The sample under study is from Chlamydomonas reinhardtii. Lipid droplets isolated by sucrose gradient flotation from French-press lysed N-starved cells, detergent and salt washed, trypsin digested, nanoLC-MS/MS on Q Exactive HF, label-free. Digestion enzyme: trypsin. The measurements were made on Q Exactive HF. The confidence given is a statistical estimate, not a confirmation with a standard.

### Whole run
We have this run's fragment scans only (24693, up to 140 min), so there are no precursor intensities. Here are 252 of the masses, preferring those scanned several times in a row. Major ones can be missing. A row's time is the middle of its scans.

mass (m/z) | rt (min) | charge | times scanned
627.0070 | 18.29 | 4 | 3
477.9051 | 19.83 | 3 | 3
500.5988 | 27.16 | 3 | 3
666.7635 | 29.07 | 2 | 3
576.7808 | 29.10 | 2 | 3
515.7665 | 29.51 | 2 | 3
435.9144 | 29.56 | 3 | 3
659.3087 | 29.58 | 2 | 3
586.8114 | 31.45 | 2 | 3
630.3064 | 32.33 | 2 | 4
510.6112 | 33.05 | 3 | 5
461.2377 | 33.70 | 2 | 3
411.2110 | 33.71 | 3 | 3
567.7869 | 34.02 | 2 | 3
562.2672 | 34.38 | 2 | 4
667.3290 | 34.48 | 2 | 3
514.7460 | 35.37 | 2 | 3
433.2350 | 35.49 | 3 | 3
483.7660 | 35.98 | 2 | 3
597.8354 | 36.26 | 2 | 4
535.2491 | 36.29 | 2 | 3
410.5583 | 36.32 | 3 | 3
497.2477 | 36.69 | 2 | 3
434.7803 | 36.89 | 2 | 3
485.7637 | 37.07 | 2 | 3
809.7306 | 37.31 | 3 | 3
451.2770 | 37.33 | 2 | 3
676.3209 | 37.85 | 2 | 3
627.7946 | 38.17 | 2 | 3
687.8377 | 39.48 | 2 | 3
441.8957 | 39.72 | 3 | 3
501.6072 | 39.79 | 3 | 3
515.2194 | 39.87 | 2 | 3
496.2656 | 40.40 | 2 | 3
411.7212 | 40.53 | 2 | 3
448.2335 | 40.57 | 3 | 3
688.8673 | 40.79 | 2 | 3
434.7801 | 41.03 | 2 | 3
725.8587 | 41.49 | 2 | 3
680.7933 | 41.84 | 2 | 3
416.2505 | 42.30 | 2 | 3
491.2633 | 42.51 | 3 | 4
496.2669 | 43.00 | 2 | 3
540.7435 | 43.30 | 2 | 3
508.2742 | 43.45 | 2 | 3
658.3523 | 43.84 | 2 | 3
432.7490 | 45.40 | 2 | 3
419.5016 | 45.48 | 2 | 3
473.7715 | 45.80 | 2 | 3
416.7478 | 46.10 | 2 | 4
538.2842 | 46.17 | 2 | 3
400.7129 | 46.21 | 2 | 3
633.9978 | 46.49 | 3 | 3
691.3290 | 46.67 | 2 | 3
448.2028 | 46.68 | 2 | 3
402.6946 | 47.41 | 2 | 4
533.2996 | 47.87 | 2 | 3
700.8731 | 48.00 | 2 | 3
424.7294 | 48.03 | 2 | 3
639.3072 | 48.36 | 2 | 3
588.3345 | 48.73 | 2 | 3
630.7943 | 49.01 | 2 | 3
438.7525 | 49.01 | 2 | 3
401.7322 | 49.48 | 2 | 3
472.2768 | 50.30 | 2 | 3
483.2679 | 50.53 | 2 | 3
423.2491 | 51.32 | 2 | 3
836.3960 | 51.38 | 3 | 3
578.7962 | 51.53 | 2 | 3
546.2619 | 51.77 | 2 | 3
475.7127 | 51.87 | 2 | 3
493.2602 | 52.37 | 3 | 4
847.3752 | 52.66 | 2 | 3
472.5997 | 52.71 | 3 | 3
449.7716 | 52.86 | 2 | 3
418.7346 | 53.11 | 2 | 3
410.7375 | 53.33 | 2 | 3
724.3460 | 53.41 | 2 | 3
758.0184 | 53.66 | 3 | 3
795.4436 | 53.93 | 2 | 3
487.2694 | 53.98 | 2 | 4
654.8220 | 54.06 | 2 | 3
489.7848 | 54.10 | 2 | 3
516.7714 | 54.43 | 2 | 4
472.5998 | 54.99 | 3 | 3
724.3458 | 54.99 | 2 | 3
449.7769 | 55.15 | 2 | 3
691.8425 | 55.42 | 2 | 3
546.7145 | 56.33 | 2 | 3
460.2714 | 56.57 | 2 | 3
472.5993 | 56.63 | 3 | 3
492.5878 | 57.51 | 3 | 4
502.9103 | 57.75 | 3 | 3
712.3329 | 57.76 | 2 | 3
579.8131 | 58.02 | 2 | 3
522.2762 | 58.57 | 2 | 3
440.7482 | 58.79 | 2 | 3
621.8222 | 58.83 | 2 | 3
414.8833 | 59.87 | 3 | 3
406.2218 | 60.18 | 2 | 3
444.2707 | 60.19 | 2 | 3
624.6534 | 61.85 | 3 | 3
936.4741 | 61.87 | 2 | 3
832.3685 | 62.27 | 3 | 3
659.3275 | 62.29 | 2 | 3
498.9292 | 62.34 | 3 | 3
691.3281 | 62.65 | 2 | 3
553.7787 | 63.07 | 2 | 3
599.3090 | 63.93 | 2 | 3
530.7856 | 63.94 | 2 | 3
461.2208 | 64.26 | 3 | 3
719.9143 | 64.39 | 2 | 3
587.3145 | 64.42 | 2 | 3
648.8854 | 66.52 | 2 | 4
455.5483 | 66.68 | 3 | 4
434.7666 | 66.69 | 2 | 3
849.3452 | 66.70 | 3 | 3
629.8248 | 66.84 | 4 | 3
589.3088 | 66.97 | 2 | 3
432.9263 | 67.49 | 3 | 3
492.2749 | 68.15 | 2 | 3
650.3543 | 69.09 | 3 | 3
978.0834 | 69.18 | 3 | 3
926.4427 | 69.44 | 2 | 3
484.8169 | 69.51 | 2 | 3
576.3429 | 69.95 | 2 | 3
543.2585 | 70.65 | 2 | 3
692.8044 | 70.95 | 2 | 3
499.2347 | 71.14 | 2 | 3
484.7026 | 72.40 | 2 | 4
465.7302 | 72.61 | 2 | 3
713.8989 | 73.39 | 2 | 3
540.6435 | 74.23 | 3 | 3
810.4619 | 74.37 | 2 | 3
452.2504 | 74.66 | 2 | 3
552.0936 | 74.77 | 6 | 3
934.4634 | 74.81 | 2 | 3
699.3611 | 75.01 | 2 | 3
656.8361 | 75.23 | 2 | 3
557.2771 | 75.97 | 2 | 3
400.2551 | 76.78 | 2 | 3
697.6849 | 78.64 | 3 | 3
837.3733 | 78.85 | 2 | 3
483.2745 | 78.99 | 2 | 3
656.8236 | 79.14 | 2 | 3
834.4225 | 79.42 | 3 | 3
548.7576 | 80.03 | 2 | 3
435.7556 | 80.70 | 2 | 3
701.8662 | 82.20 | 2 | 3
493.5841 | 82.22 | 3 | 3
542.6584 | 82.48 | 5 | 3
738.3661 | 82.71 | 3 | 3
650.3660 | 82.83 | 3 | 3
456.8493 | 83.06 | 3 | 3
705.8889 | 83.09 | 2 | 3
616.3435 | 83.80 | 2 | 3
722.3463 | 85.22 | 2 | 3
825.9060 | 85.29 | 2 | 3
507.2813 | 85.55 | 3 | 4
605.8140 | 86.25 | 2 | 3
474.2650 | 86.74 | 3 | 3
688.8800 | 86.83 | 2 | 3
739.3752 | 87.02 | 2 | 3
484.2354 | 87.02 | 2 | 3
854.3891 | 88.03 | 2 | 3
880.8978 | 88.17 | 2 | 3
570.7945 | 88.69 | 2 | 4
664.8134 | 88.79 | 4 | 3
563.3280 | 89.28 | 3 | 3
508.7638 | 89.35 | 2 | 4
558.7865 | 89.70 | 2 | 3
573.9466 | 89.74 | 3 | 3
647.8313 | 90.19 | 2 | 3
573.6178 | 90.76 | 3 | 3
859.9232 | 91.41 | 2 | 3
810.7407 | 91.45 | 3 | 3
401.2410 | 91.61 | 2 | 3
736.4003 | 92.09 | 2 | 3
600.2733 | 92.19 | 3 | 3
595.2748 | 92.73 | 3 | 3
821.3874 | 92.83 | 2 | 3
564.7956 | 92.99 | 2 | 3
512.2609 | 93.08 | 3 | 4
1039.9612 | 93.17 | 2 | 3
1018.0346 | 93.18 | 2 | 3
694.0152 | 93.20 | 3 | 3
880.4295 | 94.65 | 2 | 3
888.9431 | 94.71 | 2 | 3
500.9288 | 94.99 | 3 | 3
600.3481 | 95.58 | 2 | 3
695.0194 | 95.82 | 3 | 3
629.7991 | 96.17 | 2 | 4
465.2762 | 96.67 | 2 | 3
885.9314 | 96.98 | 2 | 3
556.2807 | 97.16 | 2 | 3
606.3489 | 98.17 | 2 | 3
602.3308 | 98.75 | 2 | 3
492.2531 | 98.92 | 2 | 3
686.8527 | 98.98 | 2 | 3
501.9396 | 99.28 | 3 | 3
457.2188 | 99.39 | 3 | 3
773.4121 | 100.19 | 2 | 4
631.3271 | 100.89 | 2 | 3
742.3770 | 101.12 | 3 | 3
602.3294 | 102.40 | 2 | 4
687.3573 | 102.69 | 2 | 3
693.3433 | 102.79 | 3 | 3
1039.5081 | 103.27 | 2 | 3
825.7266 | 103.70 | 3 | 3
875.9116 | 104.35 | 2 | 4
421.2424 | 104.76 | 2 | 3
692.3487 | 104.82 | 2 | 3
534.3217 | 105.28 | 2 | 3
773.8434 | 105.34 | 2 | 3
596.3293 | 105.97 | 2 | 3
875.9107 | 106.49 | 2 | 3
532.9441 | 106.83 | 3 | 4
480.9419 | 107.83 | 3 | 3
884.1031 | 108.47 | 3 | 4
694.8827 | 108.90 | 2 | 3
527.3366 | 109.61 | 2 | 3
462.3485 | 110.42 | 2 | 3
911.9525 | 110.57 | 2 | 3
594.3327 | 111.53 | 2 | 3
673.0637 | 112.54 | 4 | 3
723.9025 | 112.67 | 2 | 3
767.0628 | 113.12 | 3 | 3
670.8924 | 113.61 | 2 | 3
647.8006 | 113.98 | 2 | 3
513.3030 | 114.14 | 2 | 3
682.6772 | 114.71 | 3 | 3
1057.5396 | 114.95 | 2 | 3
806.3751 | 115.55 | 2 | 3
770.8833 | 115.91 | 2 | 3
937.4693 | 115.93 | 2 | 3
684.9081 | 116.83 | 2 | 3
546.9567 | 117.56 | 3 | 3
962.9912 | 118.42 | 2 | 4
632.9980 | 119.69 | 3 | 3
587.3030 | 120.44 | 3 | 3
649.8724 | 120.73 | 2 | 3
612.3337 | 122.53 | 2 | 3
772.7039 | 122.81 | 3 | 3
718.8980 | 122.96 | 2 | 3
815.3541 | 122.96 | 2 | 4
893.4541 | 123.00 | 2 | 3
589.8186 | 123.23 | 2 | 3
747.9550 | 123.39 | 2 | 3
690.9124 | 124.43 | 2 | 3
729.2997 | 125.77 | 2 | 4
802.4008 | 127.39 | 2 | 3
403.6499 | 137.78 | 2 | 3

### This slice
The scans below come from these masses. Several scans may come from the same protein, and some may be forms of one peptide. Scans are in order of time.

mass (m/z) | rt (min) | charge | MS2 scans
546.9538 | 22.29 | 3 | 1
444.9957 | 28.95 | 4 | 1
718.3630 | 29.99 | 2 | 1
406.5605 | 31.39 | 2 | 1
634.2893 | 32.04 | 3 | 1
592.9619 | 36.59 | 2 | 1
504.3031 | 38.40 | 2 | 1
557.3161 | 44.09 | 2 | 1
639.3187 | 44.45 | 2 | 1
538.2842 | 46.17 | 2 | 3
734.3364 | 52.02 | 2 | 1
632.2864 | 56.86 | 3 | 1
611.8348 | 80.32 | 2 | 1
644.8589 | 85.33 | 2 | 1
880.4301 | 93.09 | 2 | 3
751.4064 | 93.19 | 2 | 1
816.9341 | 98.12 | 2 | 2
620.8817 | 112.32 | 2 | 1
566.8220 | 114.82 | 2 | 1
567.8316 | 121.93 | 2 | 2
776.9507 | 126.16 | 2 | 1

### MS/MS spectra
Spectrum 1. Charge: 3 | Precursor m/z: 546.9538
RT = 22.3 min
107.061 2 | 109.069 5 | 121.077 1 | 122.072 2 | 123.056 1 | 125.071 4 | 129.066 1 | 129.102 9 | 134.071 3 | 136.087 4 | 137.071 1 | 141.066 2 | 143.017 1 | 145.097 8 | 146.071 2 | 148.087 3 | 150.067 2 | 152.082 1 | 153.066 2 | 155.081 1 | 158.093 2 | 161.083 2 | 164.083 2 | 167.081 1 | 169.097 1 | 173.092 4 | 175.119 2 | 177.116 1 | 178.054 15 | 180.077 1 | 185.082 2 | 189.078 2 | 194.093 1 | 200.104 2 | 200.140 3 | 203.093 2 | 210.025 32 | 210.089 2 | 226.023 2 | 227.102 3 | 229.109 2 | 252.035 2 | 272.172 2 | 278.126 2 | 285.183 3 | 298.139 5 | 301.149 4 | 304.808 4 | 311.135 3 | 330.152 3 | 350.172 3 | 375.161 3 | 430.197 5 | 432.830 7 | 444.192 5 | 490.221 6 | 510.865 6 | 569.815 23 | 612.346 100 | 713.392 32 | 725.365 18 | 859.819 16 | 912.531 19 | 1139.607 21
Top hit: TAQAEPEAKTPAATPR (prob. 99%)
Protein: Uncharacterized protein (CHLRE_01g004400v5, A8JG05)
Peak assignments:
145.097 → a2
155.081 → b2-H2O
158.093 → y1-NH3
169.097 → internal-PA
173.092 → b2
175.119 → y1
200.104 → internal-AQ
200.140 → internal-AK
227.102 → internal-EP
272.172 → y2
298.139 → internal-AEP
301.149 → b3
569.815 → y11 2+
612.346 → y6
713.392 → y7
725.365 → y14-NH3 2+
912.531 → y9

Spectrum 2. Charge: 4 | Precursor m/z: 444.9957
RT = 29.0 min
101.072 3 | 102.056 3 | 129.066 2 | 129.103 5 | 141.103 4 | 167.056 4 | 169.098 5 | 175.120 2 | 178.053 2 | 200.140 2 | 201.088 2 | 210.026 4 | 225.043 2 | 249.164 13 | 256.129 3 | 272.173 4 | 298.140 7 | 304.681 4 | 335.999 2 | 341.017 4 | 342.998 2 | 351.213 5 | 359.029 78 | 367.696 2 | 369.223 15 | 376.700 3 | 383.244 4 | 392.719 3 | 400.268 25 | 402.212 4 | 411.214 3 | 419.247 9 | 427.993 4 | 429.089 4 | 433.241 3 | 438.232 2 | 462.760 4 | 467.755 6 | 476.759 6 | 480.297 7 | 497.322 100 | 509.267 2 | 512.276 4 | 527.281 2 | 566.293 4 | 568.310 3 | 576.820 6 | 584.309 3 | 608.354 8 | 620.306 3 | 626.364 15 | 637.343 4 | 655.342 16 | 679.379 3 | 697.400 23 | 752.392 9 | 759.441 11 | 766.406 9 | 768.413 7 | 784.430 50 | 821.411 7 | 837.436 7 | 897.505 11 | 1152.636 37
Top hit: GAPAEAKPSALSAEPPRK (prob. 90%)
Protein: Uncharacterized protein (CHLRE_13g567600v5, A8HRZ4)
Peak assignments:
101.072 → a2
102.056 → E immonium
129.066 → b2
129.103 → y1-H2O
141.103 → internal-AP-CO
169.098 → internal-AP
200.140 → internal-AK
201.088 → internal-AE
249.164 → y4 2+
256.129 → internal-PSA
298.140 → internal-PAE
304.681 → y5-H2O 2+
351.213 → internal-PPR
383.244 → y3-NH3
392.719 → y7 2+
400.268 → y3
480.297 → y4-NH3
497.322 → y4
527.281 → internal-PSALSA
568.310 → y11-NH3 2+
576.820 → y11 2+
608.354 → y5-H2O
626.364 → y5
679.379 → y6-H2O
697.400 → y6
784.430 → y7
897.505 → y8
1152.636 → y11

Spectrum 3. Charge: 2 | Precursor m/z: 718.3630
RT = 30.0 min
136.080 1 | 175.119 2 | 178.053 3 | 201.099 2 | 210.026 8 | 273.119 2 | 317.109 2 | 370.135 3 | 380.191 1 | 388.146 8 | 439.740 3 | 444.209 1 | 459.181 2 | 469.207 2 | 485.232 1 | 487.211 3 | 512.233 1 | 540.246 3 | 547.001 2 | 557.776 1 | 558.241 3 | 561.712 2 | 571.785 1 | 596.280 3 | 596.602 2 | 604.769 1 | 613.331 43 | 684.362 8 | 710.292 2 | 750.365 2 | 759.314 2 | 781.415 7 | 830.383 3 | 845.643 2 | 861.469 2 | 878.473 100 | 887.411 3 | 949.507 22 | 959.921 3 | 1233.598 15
Top hit: DSGGAVAPPAPGPQSK (prob. 90%)
Protein: Protein kinase domain-containing protein (CHLRE_03g176400v5, A0A2K3DXF0)
Peak assignments:
273.119 → internal-SGGA
317.109 → b4
370.135 → b5-H2O
380.191 → internal-PGPQ
388.146 → b5
439.740 → y9 2+
469.207 → b6-H2O
487.211 → b6
540.246 → b7-H2O
558.241 → b7
613.331 → y6
684.362 → y7
781.415 → y8
878.473 → y9
949.507 → y10

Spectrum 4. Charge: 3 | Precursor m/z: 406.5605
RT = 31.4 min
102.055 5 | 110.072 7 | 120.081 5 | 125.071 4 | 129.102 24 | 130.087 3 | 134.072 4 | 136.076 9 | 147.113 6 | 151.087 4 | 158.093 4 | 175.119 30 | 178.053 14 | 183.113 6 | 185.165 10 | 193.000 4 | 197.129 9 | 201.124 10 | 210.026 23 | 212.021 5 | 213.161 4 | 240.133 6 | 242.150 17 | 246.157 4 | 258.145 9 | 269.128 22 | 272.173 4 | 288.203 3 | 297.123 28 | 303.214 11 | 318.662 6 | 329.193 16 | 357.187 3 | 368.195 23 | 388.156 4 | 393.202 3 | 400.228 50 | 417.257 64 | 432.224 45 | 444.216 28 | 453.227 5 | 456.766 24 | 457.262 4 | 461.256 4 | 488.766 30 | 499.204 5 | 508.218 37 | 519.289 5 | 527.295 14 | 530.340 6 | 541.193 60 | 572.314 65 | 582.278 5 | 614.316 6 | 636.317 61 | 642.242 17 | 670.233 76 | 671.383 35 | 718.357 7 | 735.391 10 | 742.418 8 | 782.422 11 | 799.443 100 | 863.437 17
Top hit: AAVLGAVKDM[Oxidation]AR (prob. 99%)
Protein: P-type Ca(2+) transporter (CHLRE_05g242350v5, A0A2K3DSH1)
Peak assignments:
125.071 → b2-H2O
158.093 → y1-NH3
175.119 → y1
242.150 → b3
246.157 → y2
318.662 → y5 2+
329.193 → y3-CH4SO
368.195 → y6 2+
400.228 → y8-CH4SO 2+
432.224 → y8 2+
456.766 → y9-CH4SO 2+
488.766 → y9 2+
508.218 → y4
572.314 → y5-CH4SO
636.317 → y5
671.383 → y6-CH4SO
718.357 → y6-NH3
735.391 → y6
742.418 → y7-CH4SO
799.443 → y8-CH4SO
863.437 → y8

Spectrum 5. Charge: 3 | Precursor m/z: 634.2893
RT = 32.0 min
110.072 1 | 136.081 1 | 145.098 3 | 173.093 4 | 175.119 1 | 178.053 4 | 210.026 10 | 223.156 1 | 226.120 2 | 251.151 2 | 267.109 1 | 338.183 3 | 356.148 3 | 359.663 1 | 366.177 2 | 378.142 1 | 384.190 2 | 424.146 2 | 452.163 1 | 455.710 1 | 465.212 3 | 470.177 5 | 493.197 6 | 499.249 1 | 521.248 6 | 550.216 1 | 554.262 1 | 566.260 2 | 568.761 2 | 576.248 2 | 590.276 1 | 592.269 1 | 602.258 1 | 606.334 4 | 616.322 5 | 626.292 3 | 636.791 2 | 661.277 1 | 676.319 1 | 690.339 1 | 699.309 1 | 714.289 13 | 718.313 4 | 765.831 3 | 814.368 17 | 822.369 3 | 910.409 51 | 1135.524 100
Top hit: TATPEEHPQPVC[Carbamidomethyl]SEYR (prob. 99%)
Protein: P-type Ca(2+) transporter (CHLRE_05g242350v5, A0A2K3DSH1)
Peak assignments:
110.072 → H immonium
145.098 → a2
173.093 → b2
175.119 → y1
226.120 → internal-PQ
267.109 → internal-EH
338.183 → y2
356.148 → internal-PEE
455.710 → y7 2+
554.262 → y4
636.791 → y10 2+
714.289 → y5
718.313 → internal-PEEHPQ
765.831 → y12 2+
814.368 → y13 2+
910.409 → y7
1135.524 → y9

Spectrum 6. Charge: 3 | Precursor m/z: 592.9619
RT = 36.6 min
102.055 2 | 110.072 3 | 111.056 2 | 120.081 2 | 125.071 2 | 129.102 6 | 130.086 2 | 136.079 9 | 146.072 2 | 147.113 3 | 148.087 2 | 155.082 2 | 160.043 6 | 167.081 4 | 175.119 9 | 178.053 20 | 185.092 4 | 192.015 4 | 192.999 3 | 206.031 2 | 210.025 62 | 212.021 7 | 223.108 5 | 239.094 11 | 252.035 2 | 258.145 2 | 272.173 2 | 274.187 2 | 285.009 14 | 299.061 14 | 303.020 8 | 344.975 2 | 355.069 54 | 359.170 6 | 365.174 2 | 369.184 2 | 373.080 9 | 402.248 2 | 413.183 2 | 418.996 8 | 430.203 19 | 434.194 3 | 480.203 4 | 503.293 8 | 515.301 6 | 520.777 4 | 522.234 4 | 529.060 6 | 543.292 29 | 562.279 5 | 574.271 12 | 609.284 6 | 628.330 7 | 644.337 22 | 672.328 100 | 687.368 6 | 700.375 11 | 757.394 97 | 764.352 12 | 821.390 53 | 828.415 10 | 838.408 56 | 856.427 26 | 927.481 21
Top hit: RSDALEPSVGNM[Oxidation]TQVR picked at isotope +1 (prob. 99%)
Protein: ditrans,polycis-polyprenyl diphosphate synthase [(2E,6E)-farnesyldiphosphate specific] (CHLRE_17g699650v5, A0A2K3CNU5)
Peak assignments:
102.055 → E immonium
175.119 → y1
274.187 → y2
359.170 → b3
402.248 → y3
413.183 → b4-NH3
430.203 → b4
503.293 → y4
543.292 → b5
644.337 → a6
672.328 → b6
700.375 → y6-CH4SO
757.394 → y7-CH4SO
821.390 → y7
838.408 → b8-H2O
856.427 → b8

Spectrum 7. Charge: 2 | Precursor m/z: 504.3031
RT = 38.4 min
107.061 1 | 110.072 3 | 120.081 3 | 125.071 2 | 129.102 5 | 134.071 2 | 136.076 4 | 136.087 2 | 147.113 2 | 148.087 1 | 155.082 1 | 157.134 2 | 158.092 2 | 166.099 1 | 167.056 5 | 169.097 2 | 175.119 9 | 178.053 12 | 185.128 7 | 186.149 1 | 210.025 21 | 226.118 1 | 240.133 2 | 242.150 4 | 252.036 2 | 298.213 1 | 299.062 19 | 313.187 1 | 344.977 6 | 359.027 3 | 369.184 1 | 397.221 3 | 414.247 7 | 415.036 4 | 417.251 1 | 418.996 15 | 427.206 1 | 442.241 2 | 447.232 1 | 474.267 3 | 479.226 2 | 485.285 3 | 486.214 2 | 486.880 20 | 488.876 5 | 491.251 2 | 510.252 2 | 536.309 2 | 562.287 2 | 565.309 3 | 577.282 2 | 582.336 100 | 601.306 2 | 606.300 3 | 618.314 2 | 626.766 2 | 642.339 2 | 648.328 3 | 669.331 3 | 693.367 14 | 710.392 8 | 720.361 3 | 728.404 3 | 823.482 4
Top hit: IALQPAPAAR (prob. 99%)
Protein: Metallo-beta-lactamase domain-containing protein (CHLRE_07g321900v5, A0A2K3DJ37)
Peak assignments:
157.134 → a2
158.092 → y1-NH3
169.097 → internal-PA
175.119 → y1
185.128 → b2
226.118 → internal-QP
240.133 → internal-APA
242.150 → internal-LQ
298.213 → b3
313.187 → internal-ALQ
397.221 → y4-NH3
414.247 → y4
485.285 → y5
565.309 → y6-NH3
582.336 → y6
693.367 → y7-NH3
710.392 → y7
823.482 → y8

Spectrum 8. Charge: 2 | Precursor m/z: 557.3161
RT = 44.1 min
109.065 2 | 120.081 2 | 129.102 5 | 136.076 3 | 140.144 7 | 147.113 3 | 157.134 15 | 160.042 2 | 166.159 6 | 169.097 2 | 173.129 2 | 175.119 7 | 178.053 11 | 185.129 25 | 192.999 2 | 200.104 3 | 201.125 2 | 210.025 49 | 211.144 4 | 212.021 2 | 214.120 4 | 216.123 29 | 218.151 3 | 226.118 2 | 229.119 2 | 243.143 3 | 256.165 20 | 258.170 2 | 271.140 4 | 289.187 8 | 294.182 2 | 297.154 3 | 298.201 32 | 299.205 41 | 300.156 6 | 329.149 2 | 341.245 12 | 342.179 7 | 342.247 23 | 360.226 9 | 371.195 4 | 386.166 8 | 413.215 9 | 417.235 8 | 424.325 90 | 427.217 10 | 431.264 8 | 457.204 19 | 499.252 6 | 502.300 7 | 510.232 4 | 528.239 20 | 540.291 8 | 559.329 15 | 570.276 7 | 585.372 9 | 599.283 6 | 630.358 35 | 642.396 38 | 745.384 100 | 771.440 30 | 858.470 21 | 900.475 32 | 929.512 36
Top hit: LAAIDAGAAAAAK (prob. 99%)
Protein: CAAX prenyl protease (CHLRE_07g356150v5, A0A2K3DLM4)
Peak assignments:
129.102 → y1-H2O
147.113 → y1
157.134 → a2
185.129 → b2
200.104 → internal-AGA
201.125 → y2-NH3
214.120 → internal-AAA
218.151 → y2
243.143 → y6-NH3 2+
256.165 → b3
271.140 → internal-AGAA
289.187 → y3
300.156 → internal-AID
360.226 → y4
371.195 → internal-AAID
431.264 → y5
502.300 → y6
630.358 → y8
745.384 → y9
858.470 → y10
929.512 → y11

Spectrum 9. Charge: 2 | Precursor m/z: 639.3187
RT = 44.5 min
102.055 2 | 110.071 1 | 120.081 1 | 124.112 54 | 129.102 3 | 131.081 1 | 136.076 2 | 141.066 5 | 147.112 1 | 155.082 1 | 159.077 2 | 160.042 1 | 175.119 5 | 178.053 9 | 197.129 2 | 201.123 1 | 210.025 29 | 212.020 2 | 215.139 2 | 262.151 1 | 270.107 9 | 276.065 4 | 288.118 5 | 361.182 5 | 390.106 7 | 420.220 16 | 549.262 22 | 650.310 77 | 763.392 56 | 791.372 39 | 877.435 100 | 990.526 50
Top hit: GTELNLTEGTSR (prob. 99%)
Protein: Prohibitin (CHLRE_02g088000v5, A8I8V6)
Peak assignments:
102.055 → E immonium
131.081 → a2
141.066 → b2-H2O
159.077 → b2
175.119 → y1
197.129 → internal-LT-H2O
215.139 → internal-LT
262.151 → y2
270.107 → b3-H2O
288.118 → b3
420.220 → y4
549.262 → y5
650.310 → y6
763.392 → y7
877.435 → y8
990.526 → y9

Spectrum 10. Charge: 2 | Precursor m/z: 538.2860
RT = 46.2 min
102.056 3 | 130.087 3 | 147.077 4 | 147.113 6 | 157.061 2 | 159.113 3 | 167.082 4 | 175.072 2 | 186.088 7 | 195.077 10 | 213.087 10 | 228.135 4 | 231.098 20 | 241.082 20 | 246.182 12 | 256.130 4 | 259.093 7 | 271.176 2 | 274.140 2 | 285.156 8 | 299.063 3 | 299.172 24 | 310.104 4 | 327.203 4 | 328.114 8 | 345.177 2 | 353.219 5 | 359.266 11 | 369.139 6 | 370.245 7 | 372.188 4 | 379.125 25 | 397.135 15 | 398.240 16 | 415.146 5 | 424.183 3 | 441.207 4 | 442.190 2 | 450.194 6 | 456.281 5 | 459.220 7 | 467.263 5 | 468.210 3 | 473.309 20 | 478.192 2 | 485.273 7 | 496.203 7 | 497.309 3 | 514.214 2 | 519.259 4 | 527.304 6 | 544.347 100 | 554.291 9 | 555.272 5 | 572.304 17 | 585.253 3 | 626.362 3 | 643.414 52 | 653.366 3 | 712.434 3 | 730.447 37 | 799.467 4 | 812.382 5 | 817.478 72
Top hit: unidentified

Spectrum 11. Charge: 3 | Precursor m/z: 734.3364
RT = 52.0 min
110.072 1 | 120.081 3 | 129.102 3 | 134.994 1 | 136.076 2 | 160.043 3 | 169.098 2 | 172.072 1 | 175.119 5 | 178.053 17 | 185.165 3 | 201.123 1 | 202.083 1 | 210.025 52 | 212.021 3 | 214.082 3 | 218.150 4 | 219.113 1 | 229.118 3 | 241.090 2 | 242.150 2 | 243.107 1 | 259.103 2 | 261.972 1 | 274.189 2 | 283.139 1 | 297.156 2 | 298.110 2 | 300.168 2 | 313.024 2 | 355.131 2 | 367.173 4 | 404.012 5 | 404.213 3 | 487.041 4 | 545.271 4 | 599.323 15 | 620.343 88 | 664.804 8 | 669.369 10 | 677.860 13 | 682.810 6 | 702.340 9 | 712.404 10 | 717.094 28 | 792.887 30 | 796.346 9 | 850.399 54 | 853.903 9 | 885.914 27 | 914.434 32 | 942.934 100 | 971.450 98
Top hit: GGGSGGGADDDDERIELPANAAR picked at isotope +1 (prob. 99%)
Protein: SAYSvFN domain-containing protein (CHLRE_12g533400v5, A0A2K3D4Z0)
Peak assignments:
169.098 → internal-PA
172.072 → b3
175.119 → y1
202.083 → internal-GGS
241.090 → b4-H2O
243.107 → internal-GGGA
259.103 → b4
283.139 → internal-PAN
298.110 → b5-H2O
300.168 → y6 2+
355.131 → b6-H2O
599.323 → y6
620.343 → y11 2+
677.860 → y12 2+
712.404 → y7
792.887 → y14 2+
850.399 → y15 2+
885.914 → y16 2+
914.434 → y17 2+
942.934 → y18 2+
971.450 → y19 2+

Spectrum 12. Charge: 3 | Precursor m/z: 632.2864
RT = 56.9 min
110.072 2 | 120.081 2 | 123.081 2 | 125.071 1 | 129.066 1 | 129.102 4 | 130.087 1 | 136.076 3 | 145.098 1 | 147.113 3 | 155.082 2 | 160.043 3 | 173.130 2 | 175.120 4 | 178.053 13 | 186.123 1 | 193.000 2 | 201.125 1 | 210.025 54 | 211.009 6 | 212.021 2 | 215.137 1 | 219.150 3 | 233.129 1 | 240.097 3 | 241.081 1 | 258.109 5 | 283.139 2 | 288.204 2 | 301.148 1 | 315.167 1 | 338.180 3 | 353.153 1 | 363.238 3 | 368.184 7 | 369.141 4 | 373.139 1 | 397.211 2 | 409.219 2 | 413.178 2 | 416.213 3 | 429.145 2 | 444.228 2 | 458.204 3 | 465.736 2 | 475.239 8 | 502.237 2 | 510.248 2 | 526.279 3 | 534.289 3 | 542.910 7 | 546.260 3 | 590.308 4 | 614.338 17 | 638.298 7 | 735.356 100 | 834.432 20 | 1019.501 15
Top hit: ATQEQMDAADVPYHYR (prob. 99%)
Protein: NADH dehydrogenase [ubiquinone] 1 beta subcomplex subunit 7 (CHLRE_06g278188v5, Q6UKY7)
Peak assignments:
110.072 → H immonium
136.076 → Y immonium
145.098 → a2
155.082 → b2-H2O
175.120 → y1
240.097 → internal-QE-H2O
258.109 → internal-QE
283.139 → b3-H2O
301.148 → b3
338.180 → y2
368.184 → y5 2+
475.239 → y3
502.237 → y8-NH3 2+
546.260 → y9 2+
638.298 → y4
735.356 → y5
834.432 → y6

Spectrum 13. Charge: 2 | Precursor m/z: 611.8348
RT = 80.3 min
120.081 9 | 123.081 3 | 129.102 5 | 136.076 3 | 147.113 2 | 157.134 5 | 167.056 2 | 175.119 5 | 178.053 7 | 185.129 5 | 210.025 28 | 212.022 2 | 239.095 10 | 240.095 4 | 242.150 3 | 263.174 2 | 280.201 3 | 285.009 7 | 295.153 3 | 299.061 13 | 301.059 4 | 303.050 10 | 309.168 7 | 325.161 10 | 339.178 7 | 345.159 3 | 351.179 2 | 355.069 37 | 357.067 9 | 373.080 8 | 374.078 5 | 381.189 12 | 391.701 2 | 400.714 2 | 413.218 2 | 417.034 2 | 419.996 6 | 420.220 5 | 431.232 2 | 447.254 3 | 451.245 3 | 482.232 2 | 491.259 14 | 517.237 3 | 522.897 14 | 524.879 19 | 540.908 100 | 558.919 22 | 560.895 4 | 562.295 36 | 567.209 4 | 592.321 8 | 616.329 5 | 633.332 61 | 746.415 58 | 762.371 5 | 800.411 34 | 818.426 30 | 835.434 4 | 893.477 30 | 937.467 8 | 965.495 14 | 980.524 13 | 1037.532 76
Top hit: LAGSFLAAAASSR picked at isotope +1 (prob. 99%)
Protein: CAAX prenyl protease (CHLRE_07g356150v5, A0A2K3DLM4)
Peak assignments:
120.081 → F immonium
157.134 → a2
175.119 → y1
185.129 → b2
242.150 → b3
420.220 → y4
491.259 → y5
562.295 → y6
633.332 → y7
746.415 → y8
893.477 → y9
980.524 → y10
1037.532 → y11

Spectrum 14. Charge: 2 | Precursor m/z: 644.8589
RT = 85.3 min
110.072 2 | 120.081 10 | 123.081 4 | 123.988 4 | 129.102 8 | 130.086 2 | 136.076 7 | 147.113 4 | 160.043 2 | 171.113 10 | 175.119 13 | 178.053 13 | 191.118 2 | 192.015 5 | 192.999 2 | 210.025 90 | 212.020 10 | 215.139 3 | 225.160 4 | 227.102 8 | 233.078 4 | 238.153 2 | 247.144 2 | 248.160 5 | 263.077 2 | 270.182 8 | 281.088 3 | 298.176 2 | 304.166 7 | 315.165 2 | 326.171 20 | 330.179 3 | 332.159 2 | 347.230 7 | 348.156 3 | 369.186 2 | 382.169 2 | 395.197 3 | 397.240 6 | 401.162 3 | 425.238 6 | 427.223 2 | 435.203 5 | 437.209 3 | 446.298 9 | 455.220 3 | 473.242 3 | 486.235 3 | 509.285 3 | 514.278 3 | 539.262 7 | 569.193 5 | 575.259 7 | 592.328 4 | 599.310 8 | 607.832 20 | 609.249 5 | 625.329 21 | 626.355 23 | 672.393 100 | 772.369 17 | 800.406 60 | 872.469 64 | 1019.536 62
Top hit: IGVFAEPEVVTK (prob. 99%)
Protein: protein-serine/threonine phosphatase (CHLRE_10g443550v5, A0A2K3DAN5)
Peak assignments:
120.081 → F immonium
129.102 → y1-H2O
130.086 → y1-NH3
147.113 → y1
171.113 → b2
248.160 → y2
270.182 → b3
304.166 → internal-GVF
326.171 → internal-PEV
347.230 → y3
348.156 → internal-FAE
425.238 → internal-PEVV
446.298 → y4
672.393 → y6
872.469 → y8
1019.536 → y9

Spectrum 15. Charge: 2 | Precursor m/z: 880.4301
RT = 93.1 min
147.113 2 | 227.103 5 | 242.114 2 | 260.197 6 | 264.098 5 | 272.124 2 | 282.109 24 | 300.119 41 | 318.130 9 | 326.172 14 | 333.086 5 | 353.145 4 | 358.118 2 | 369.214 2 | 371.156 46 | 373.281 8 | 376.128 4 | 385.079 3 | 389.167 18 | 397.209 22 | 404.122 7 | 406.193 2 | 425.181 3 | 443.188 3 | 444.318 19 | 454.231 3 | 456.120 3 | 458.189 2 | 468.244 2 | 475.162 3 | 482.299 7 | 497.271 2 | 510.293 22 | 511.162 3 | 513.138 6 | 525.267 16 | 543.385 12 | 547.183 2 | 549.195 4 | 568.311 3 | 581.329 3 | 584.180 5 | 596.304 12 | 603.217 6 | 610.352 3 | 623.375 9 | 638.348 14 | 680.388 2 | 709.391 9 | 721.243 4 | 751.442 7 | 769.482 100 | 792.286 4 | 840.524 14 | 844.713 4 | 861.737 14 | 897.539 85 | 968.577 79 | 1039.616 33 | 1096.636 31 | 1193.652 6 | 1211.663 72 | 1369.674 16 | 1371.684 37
Top hit: unassigned

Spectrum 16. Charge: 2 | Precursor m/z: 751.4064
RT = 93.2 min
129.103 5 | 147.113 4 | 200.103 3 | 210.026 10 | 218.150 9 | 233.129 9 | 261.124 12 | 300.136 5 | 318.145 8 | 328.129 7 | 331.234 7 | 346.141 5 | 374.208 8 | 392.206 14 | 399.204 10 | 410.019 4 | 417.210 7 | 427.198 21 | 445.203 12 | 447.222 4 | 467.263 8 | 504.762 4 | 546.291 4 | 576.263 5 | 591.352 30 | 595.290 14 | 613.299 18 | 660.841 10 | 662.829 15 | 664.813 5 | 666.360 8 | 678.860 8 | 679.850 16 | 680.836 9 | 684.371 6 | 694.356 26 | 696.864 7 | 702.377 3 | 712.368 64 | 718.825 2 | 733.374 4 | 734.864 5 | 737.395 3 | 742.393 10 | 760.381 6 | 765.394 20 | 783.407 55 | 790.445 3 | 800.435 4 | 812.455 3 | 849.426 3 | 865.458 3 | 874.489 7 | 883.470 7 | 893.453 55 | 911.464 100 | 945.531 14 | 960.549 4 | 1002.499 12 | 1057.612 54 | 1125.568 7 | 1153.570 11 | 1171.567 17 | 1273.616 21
Top hit: KVGDVLEAIEGGADK picked at isotope +1 (prob. 60%)
Protein: Uncharacterized protein (CHLRE_13g567600v5, A8HRZ4), if the peptide is right
Peak assignments:
129.103 → y1-H2O
147.113 → y1
447.222 → y5
576.263 → y6
742.393 → precursor-NH3 2+
760.381 → y8
812.455 → b8
1002.499 → y10
1273.616 → y13

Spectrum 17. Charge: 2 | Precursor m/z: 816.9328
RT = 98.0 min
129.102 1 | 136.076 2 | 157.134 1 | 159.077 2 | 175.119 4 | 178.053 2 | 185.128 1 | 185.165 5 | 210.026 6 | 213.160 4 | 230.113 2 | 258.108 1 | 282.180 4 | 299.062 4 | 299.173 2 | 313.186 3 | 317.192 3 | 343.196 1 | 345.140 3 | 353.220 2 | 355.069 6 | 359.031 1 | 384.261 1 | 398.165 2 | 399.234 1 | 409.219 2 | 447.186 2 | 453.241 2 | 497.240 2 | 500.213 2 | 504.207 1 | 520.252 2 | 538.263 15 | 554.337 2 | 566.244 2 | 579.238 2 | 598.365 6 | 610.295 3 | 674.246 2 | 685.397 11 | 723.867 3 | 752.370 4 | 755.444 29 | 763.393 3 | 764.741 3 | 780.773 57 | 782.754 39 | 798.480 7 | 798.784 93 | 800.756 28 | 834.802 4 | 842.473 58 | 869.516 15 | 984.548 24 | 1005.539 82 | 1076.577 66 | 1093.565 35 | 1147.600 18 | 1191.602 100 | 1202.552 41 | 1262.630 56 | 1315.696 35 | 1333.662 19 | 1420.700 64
Top hit: VLSAADAYSPVLEAAR (prob. 99%)
Protein: ditrans,polycis-polyprenyl diphosphate synthase [(2E,6E)-farnesyldiphosphate specific] (CHLRE_17g699650v5, A0A2K3CNU5)
Peak assignments:
136.076 → Y immonium
159.077 → internal-SA
175.119 → y1
185.165 → a2
213.160 → b2
230.113 → internal-SAA
258.108 → internal-AAD
282.180 → b3-H2O
317.192 → y3
343.196 → internal-LSAA
345.140 → internal-SAAD
353.220 → b4-H2O
755.444 → y7
842.473 → y8
1005.539 → y9
1076.577 → y10
1191.602 → y11
1262.630 → y12
1333.662 → y13
1420.700 → y14
Further peaks fit a co-eluting peptide: GGAEPAYDALSPLAAAR/2 at m/z 815.42, with y6 598.365, y7 685.397, y8 798.480, y9 869.516, y10 984.548, y13 1315.696

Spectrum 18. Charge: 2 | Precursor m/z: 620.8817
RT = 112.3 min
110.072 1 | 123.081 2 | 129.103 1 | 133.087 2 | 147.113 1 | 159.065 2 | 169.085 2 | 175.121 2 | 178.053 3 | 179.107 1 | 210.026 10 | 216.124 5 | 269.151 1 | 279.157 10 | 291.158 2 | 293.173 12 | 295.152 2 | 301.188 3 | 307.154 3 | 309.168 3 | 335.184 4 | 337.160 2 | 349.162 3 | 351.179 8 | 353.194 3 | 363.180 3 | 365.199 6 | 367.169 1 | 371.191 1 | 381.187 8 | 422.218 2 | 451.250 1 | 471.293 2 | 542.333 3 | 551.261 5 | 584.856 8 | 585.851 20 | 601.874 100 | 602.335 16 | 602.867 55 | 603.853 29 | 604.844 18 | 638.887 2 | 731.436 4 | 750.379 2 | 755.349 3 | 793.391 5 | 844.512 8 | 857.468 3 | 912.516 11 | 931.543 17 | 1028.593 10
Top hit: VLPSIIQETLK (prob. 80%)
Protein: Prohibitin (CHLRE_02g088000v5, A8I8V6), if the peptide is right
Peak assignments:
129.103 → y1-H2O
147.113 → y1
844.512 → y7
931.543 → y8
1028.593 → y9

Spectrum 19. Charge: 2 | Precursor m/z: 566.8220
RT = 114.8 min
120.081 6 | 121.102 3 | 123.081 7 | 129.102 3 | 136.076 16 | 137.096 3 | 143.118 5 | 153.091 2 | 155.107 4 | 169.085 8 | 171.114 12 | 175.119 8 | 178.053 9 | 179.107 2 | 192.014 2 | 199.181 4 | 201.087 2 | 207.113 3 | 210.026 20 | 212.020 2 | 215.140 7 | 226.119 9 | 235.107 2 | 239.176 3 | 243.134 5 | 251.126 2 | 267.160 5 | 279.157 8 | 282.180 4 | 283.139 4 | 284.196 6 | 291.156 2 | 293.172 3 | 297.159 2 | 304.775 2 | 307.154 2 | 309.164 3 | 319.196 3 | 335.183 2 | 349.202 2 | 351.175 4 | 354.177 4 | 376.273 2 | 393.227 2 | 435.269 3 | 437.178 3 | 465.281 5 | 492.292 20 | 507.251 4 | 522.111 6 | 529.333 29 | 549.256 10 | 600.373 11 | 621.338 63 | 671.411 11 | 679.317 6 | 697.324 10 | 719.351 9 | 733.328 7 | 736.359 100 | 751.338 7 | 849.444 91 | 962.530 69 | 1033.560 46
Top hit: VALLDEGFLR (prob. 99%)
Protein: Protein kinase domain-containing protein (CHLRE_03g176400v5, A0A2K3DXF0)
Peak assignments:
120.081 → F immonium
143.118 → a2
171.114 → b2
175.119 → y1
284.196 → b3
435.269 → y3
492.292 → y4
621.338 → y5
736.359 → y6
849.444 → y7
962.530 → y8
1033.560 → y9

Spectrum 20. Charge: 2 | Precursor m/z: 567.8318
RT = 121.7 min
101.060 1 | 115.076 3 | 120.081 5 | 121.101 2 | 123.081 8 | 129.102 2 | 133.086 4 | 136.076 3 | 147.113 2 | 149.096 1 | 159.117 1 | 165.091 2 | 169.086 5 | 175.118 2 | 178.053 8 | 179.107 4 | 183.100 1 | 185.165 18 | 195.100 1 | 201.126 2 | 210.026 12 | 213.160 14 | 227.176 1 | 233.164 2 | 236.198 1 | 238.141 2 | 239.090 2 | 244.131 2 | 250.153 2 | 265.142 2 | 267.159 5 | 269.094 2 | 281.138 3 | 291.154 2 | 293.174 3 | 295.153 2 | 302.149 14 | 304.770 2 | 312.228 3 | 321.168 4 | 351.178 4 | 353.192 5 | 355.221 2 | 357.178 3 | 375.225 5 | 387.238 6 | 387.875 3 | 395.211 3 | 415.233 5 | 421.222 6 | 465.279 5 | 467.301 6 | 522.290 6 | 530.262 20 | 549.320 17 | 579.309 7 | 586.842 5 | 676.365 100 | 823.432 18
Top hit: IVVFPGFIDK (prob. 99%)
Protein: Fe2OG dioxygenase domain-containing protein (CHLRE_10g424900v5, A0A2K3D9F8)
Peak assignments:
120.081 → F immonium
129.102 → y1-H2O
147.113 → y1
185.165 → a2
213.160 → b2
244.131 → y2-H2O
302.149 → internal-FPG
312.228 → b3
375.225 → y3
415.233 → internal-PGFI
522.290 → y4
530.262 → internal-PGFID
579.309 → y5
676.365 → y6
823.432 → y7

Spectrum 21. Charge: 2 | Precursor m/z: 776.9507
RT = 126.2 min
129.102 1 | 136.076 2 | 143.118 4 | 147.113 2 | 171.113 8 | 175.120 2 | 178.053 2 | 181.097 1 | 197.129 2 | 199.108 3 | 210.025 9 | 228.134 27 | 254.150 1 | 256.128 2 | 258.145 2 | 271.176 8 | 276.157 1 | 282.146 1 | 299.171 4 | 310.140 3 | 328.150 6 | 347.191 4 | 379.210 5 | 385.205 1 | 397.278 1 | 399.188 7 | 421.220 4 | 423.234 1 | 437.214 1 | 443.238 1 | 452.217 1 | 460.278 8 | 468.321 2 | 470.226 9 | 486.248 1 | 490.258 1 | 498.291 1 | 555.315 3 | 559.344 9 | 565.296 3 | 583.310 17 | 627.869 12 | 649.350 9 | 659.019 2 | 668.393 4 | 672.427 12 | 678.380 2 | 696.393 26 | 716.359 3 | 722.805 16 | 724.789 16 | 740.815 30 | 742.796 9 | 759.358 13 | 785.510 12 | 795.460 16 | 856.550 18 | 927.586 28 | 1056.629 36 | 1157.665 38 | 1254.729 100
Top hit: AVGAPTEAALLVLAEK (prob. 99%)
Protein: P-type Ca(2+) transporter (CHLRE_05g242350v5, A0A2K3DSH1)
Peak assignments:
129.102 → y1-H2O
143.118 → a2
147.113 → y1
171.113 → b2
181.097 → internal-PT-H2O
199.108 → internal-PT
228.134 → b3
258.145 → y2-H2O
271.176 → a4
276.157 → y2
299.171 → b4
310.140 → internal-PTE-H2O
328.150 → internal-PTE
347.191 → y3
385.205 → internal-EAAL
397.278 → internal-ALLV
399.188 → internal-APTE
460.278 → y4
470.226 → internal-PTEAA
559.344 → y5
583.310 → internal-PTEAAL
627.869 → y12 2+
672.427 → y6
785.510 → y7
856.550 → y8
927.586 → y9
1056.629 → y10
1254.729 → y12

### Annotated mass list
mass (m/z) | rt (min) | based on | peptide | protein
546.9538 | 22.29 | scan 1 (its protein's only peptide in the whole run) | TAQAEPEAKTPAATPR | Uncharacterized protein (A8JG05) (rests on one peptide)
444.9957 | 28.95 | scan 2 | GAPAEAKPSALSAEPPRK | Uncharacterized protein (A8HRZ4)
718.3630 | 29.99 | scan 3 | DSGGAVAPPAPGPQSK | Protein kinase domain-containing protein (A0A2K3DXF0)
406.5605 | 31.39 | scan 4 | AAVLGAVKDM[Oxidation]AR | P-type Ca(2+) transporter (A0A2K3DSH1)
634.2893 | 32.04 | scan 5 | TATPEEHPQPVC[Carbamidomethyl]SEYR | P-type Ca(2+) transporter (A0A2K3DSH1)
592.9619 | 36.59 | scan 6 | RSDALEPSVGNM[Oxidation]TQVR picked at isotope +1 | ditrans,polycis-polyprenyl diphosphate synthase [(2E,6E)-farnesyldiphosphate specific] (A0A2K3CNU5)
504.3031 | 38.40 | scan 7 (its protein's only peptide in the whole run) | IALQPAPAAR | Metallo-beta-lactamase domain-containing protein (A0A2K3DJ37) (rests on one peptide)
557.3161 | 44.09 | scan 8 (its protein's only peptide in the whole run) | LAAIDAGAAAAAK | CAAX prenyl protease (A0A2K3DLM4) (rests on one peptide)
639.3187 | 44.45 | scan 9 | GTELNLTEGTSR | Prohibitin (A8I8V6)
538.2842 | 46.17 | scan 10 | unknown | -
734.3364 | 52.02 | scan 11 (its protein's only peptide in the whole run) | GGGSGGGADDDDERIELPANAAR picked at isotope +1 | SAYSvFN domain-containing protein (A0A2K3D4Z0) (rests on one peptide)
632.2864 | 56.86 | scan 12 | ATQEQMDAADVPYHYR | NADH dehydrogenase [ubiquinone] 1 beta subcomplex subunit 7 (Q6UKY7)
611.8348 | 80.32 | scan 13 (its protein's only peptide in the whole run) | LAGSFLAAAASSR picked at isotope +1 | CAAX prenyl protease (A0A2K3DLM4) (rests on one peptide)
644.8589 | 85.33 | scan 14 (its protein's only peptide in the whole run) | IGVFAEPEVVTK | protein-serine/threonine phosphatase (A0A2K3DAN5) (rests on one peptide)
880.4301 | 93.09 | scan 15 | unknown | -
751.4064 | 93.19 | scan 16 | KVGDVLEAIEGGADK picked at isotope +1 (uncertain) | Uncharacterized protein (A8HRZ4), if the peptide is right
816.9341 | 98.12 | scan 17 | VLSAADAYSPVLEAAR | ditrans,polycis-polyprenyl diphosphate synthase [(2E,6E)-farnesyldiphosphate specific] (A0A2K3CNU5)
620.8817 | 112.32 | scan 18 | VLPSIIQETLK (uncertain) | Prohibitin (A8I8V6), if the peptide is right
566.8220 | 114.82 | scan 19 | VALLDEGFLR | Protein kinase domain-containing protein (A0A2K3DXF0)
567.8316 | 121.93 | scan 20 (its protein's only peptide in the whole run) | IVVFPGFIDK | Fe2OG dioxygenase domain-containing protein (A0A2K3D9F8) (rests on one peptide)
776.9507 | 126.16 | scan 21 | AVGAPTEAALLVLAEK | P-type Ca(2+) transporter (A0A2K3DSH1)

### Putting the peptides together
- Scans 3 and 19: 2 peptides of Protein kinase domain-containing protein (CHLRE_03g176400v5, A0A2K3DXF0). These scans cover residues 10-25 and 340-349 of its 774 residues.
- Scans 4, 5 and 21: 3 peptides of P-type Ca(2+) transporter (CHLRE_05g242350v5, A0A2K3DSH1). These scans cover residues 445-460, 477-492 and 556-567 of its 1064 residues.
- Scans 6 and 17: 2 peptides of ditrans,polycis-polyprenyl diphosphate synthase [(2E,6E)-farnesyldiphosphate specific] (CHLRE_17g699650v5, A0A2K3CNU5). These scans cover residues 154-169 and 172-187 of its 284 residues.
- Scans 8 and 13: 2 peptides of CAAX prenyl protease (CHLRE_07g356150v5, A0A2K3DLM4). These scans cover residues 107-119 and 447-459 of its 462 residues.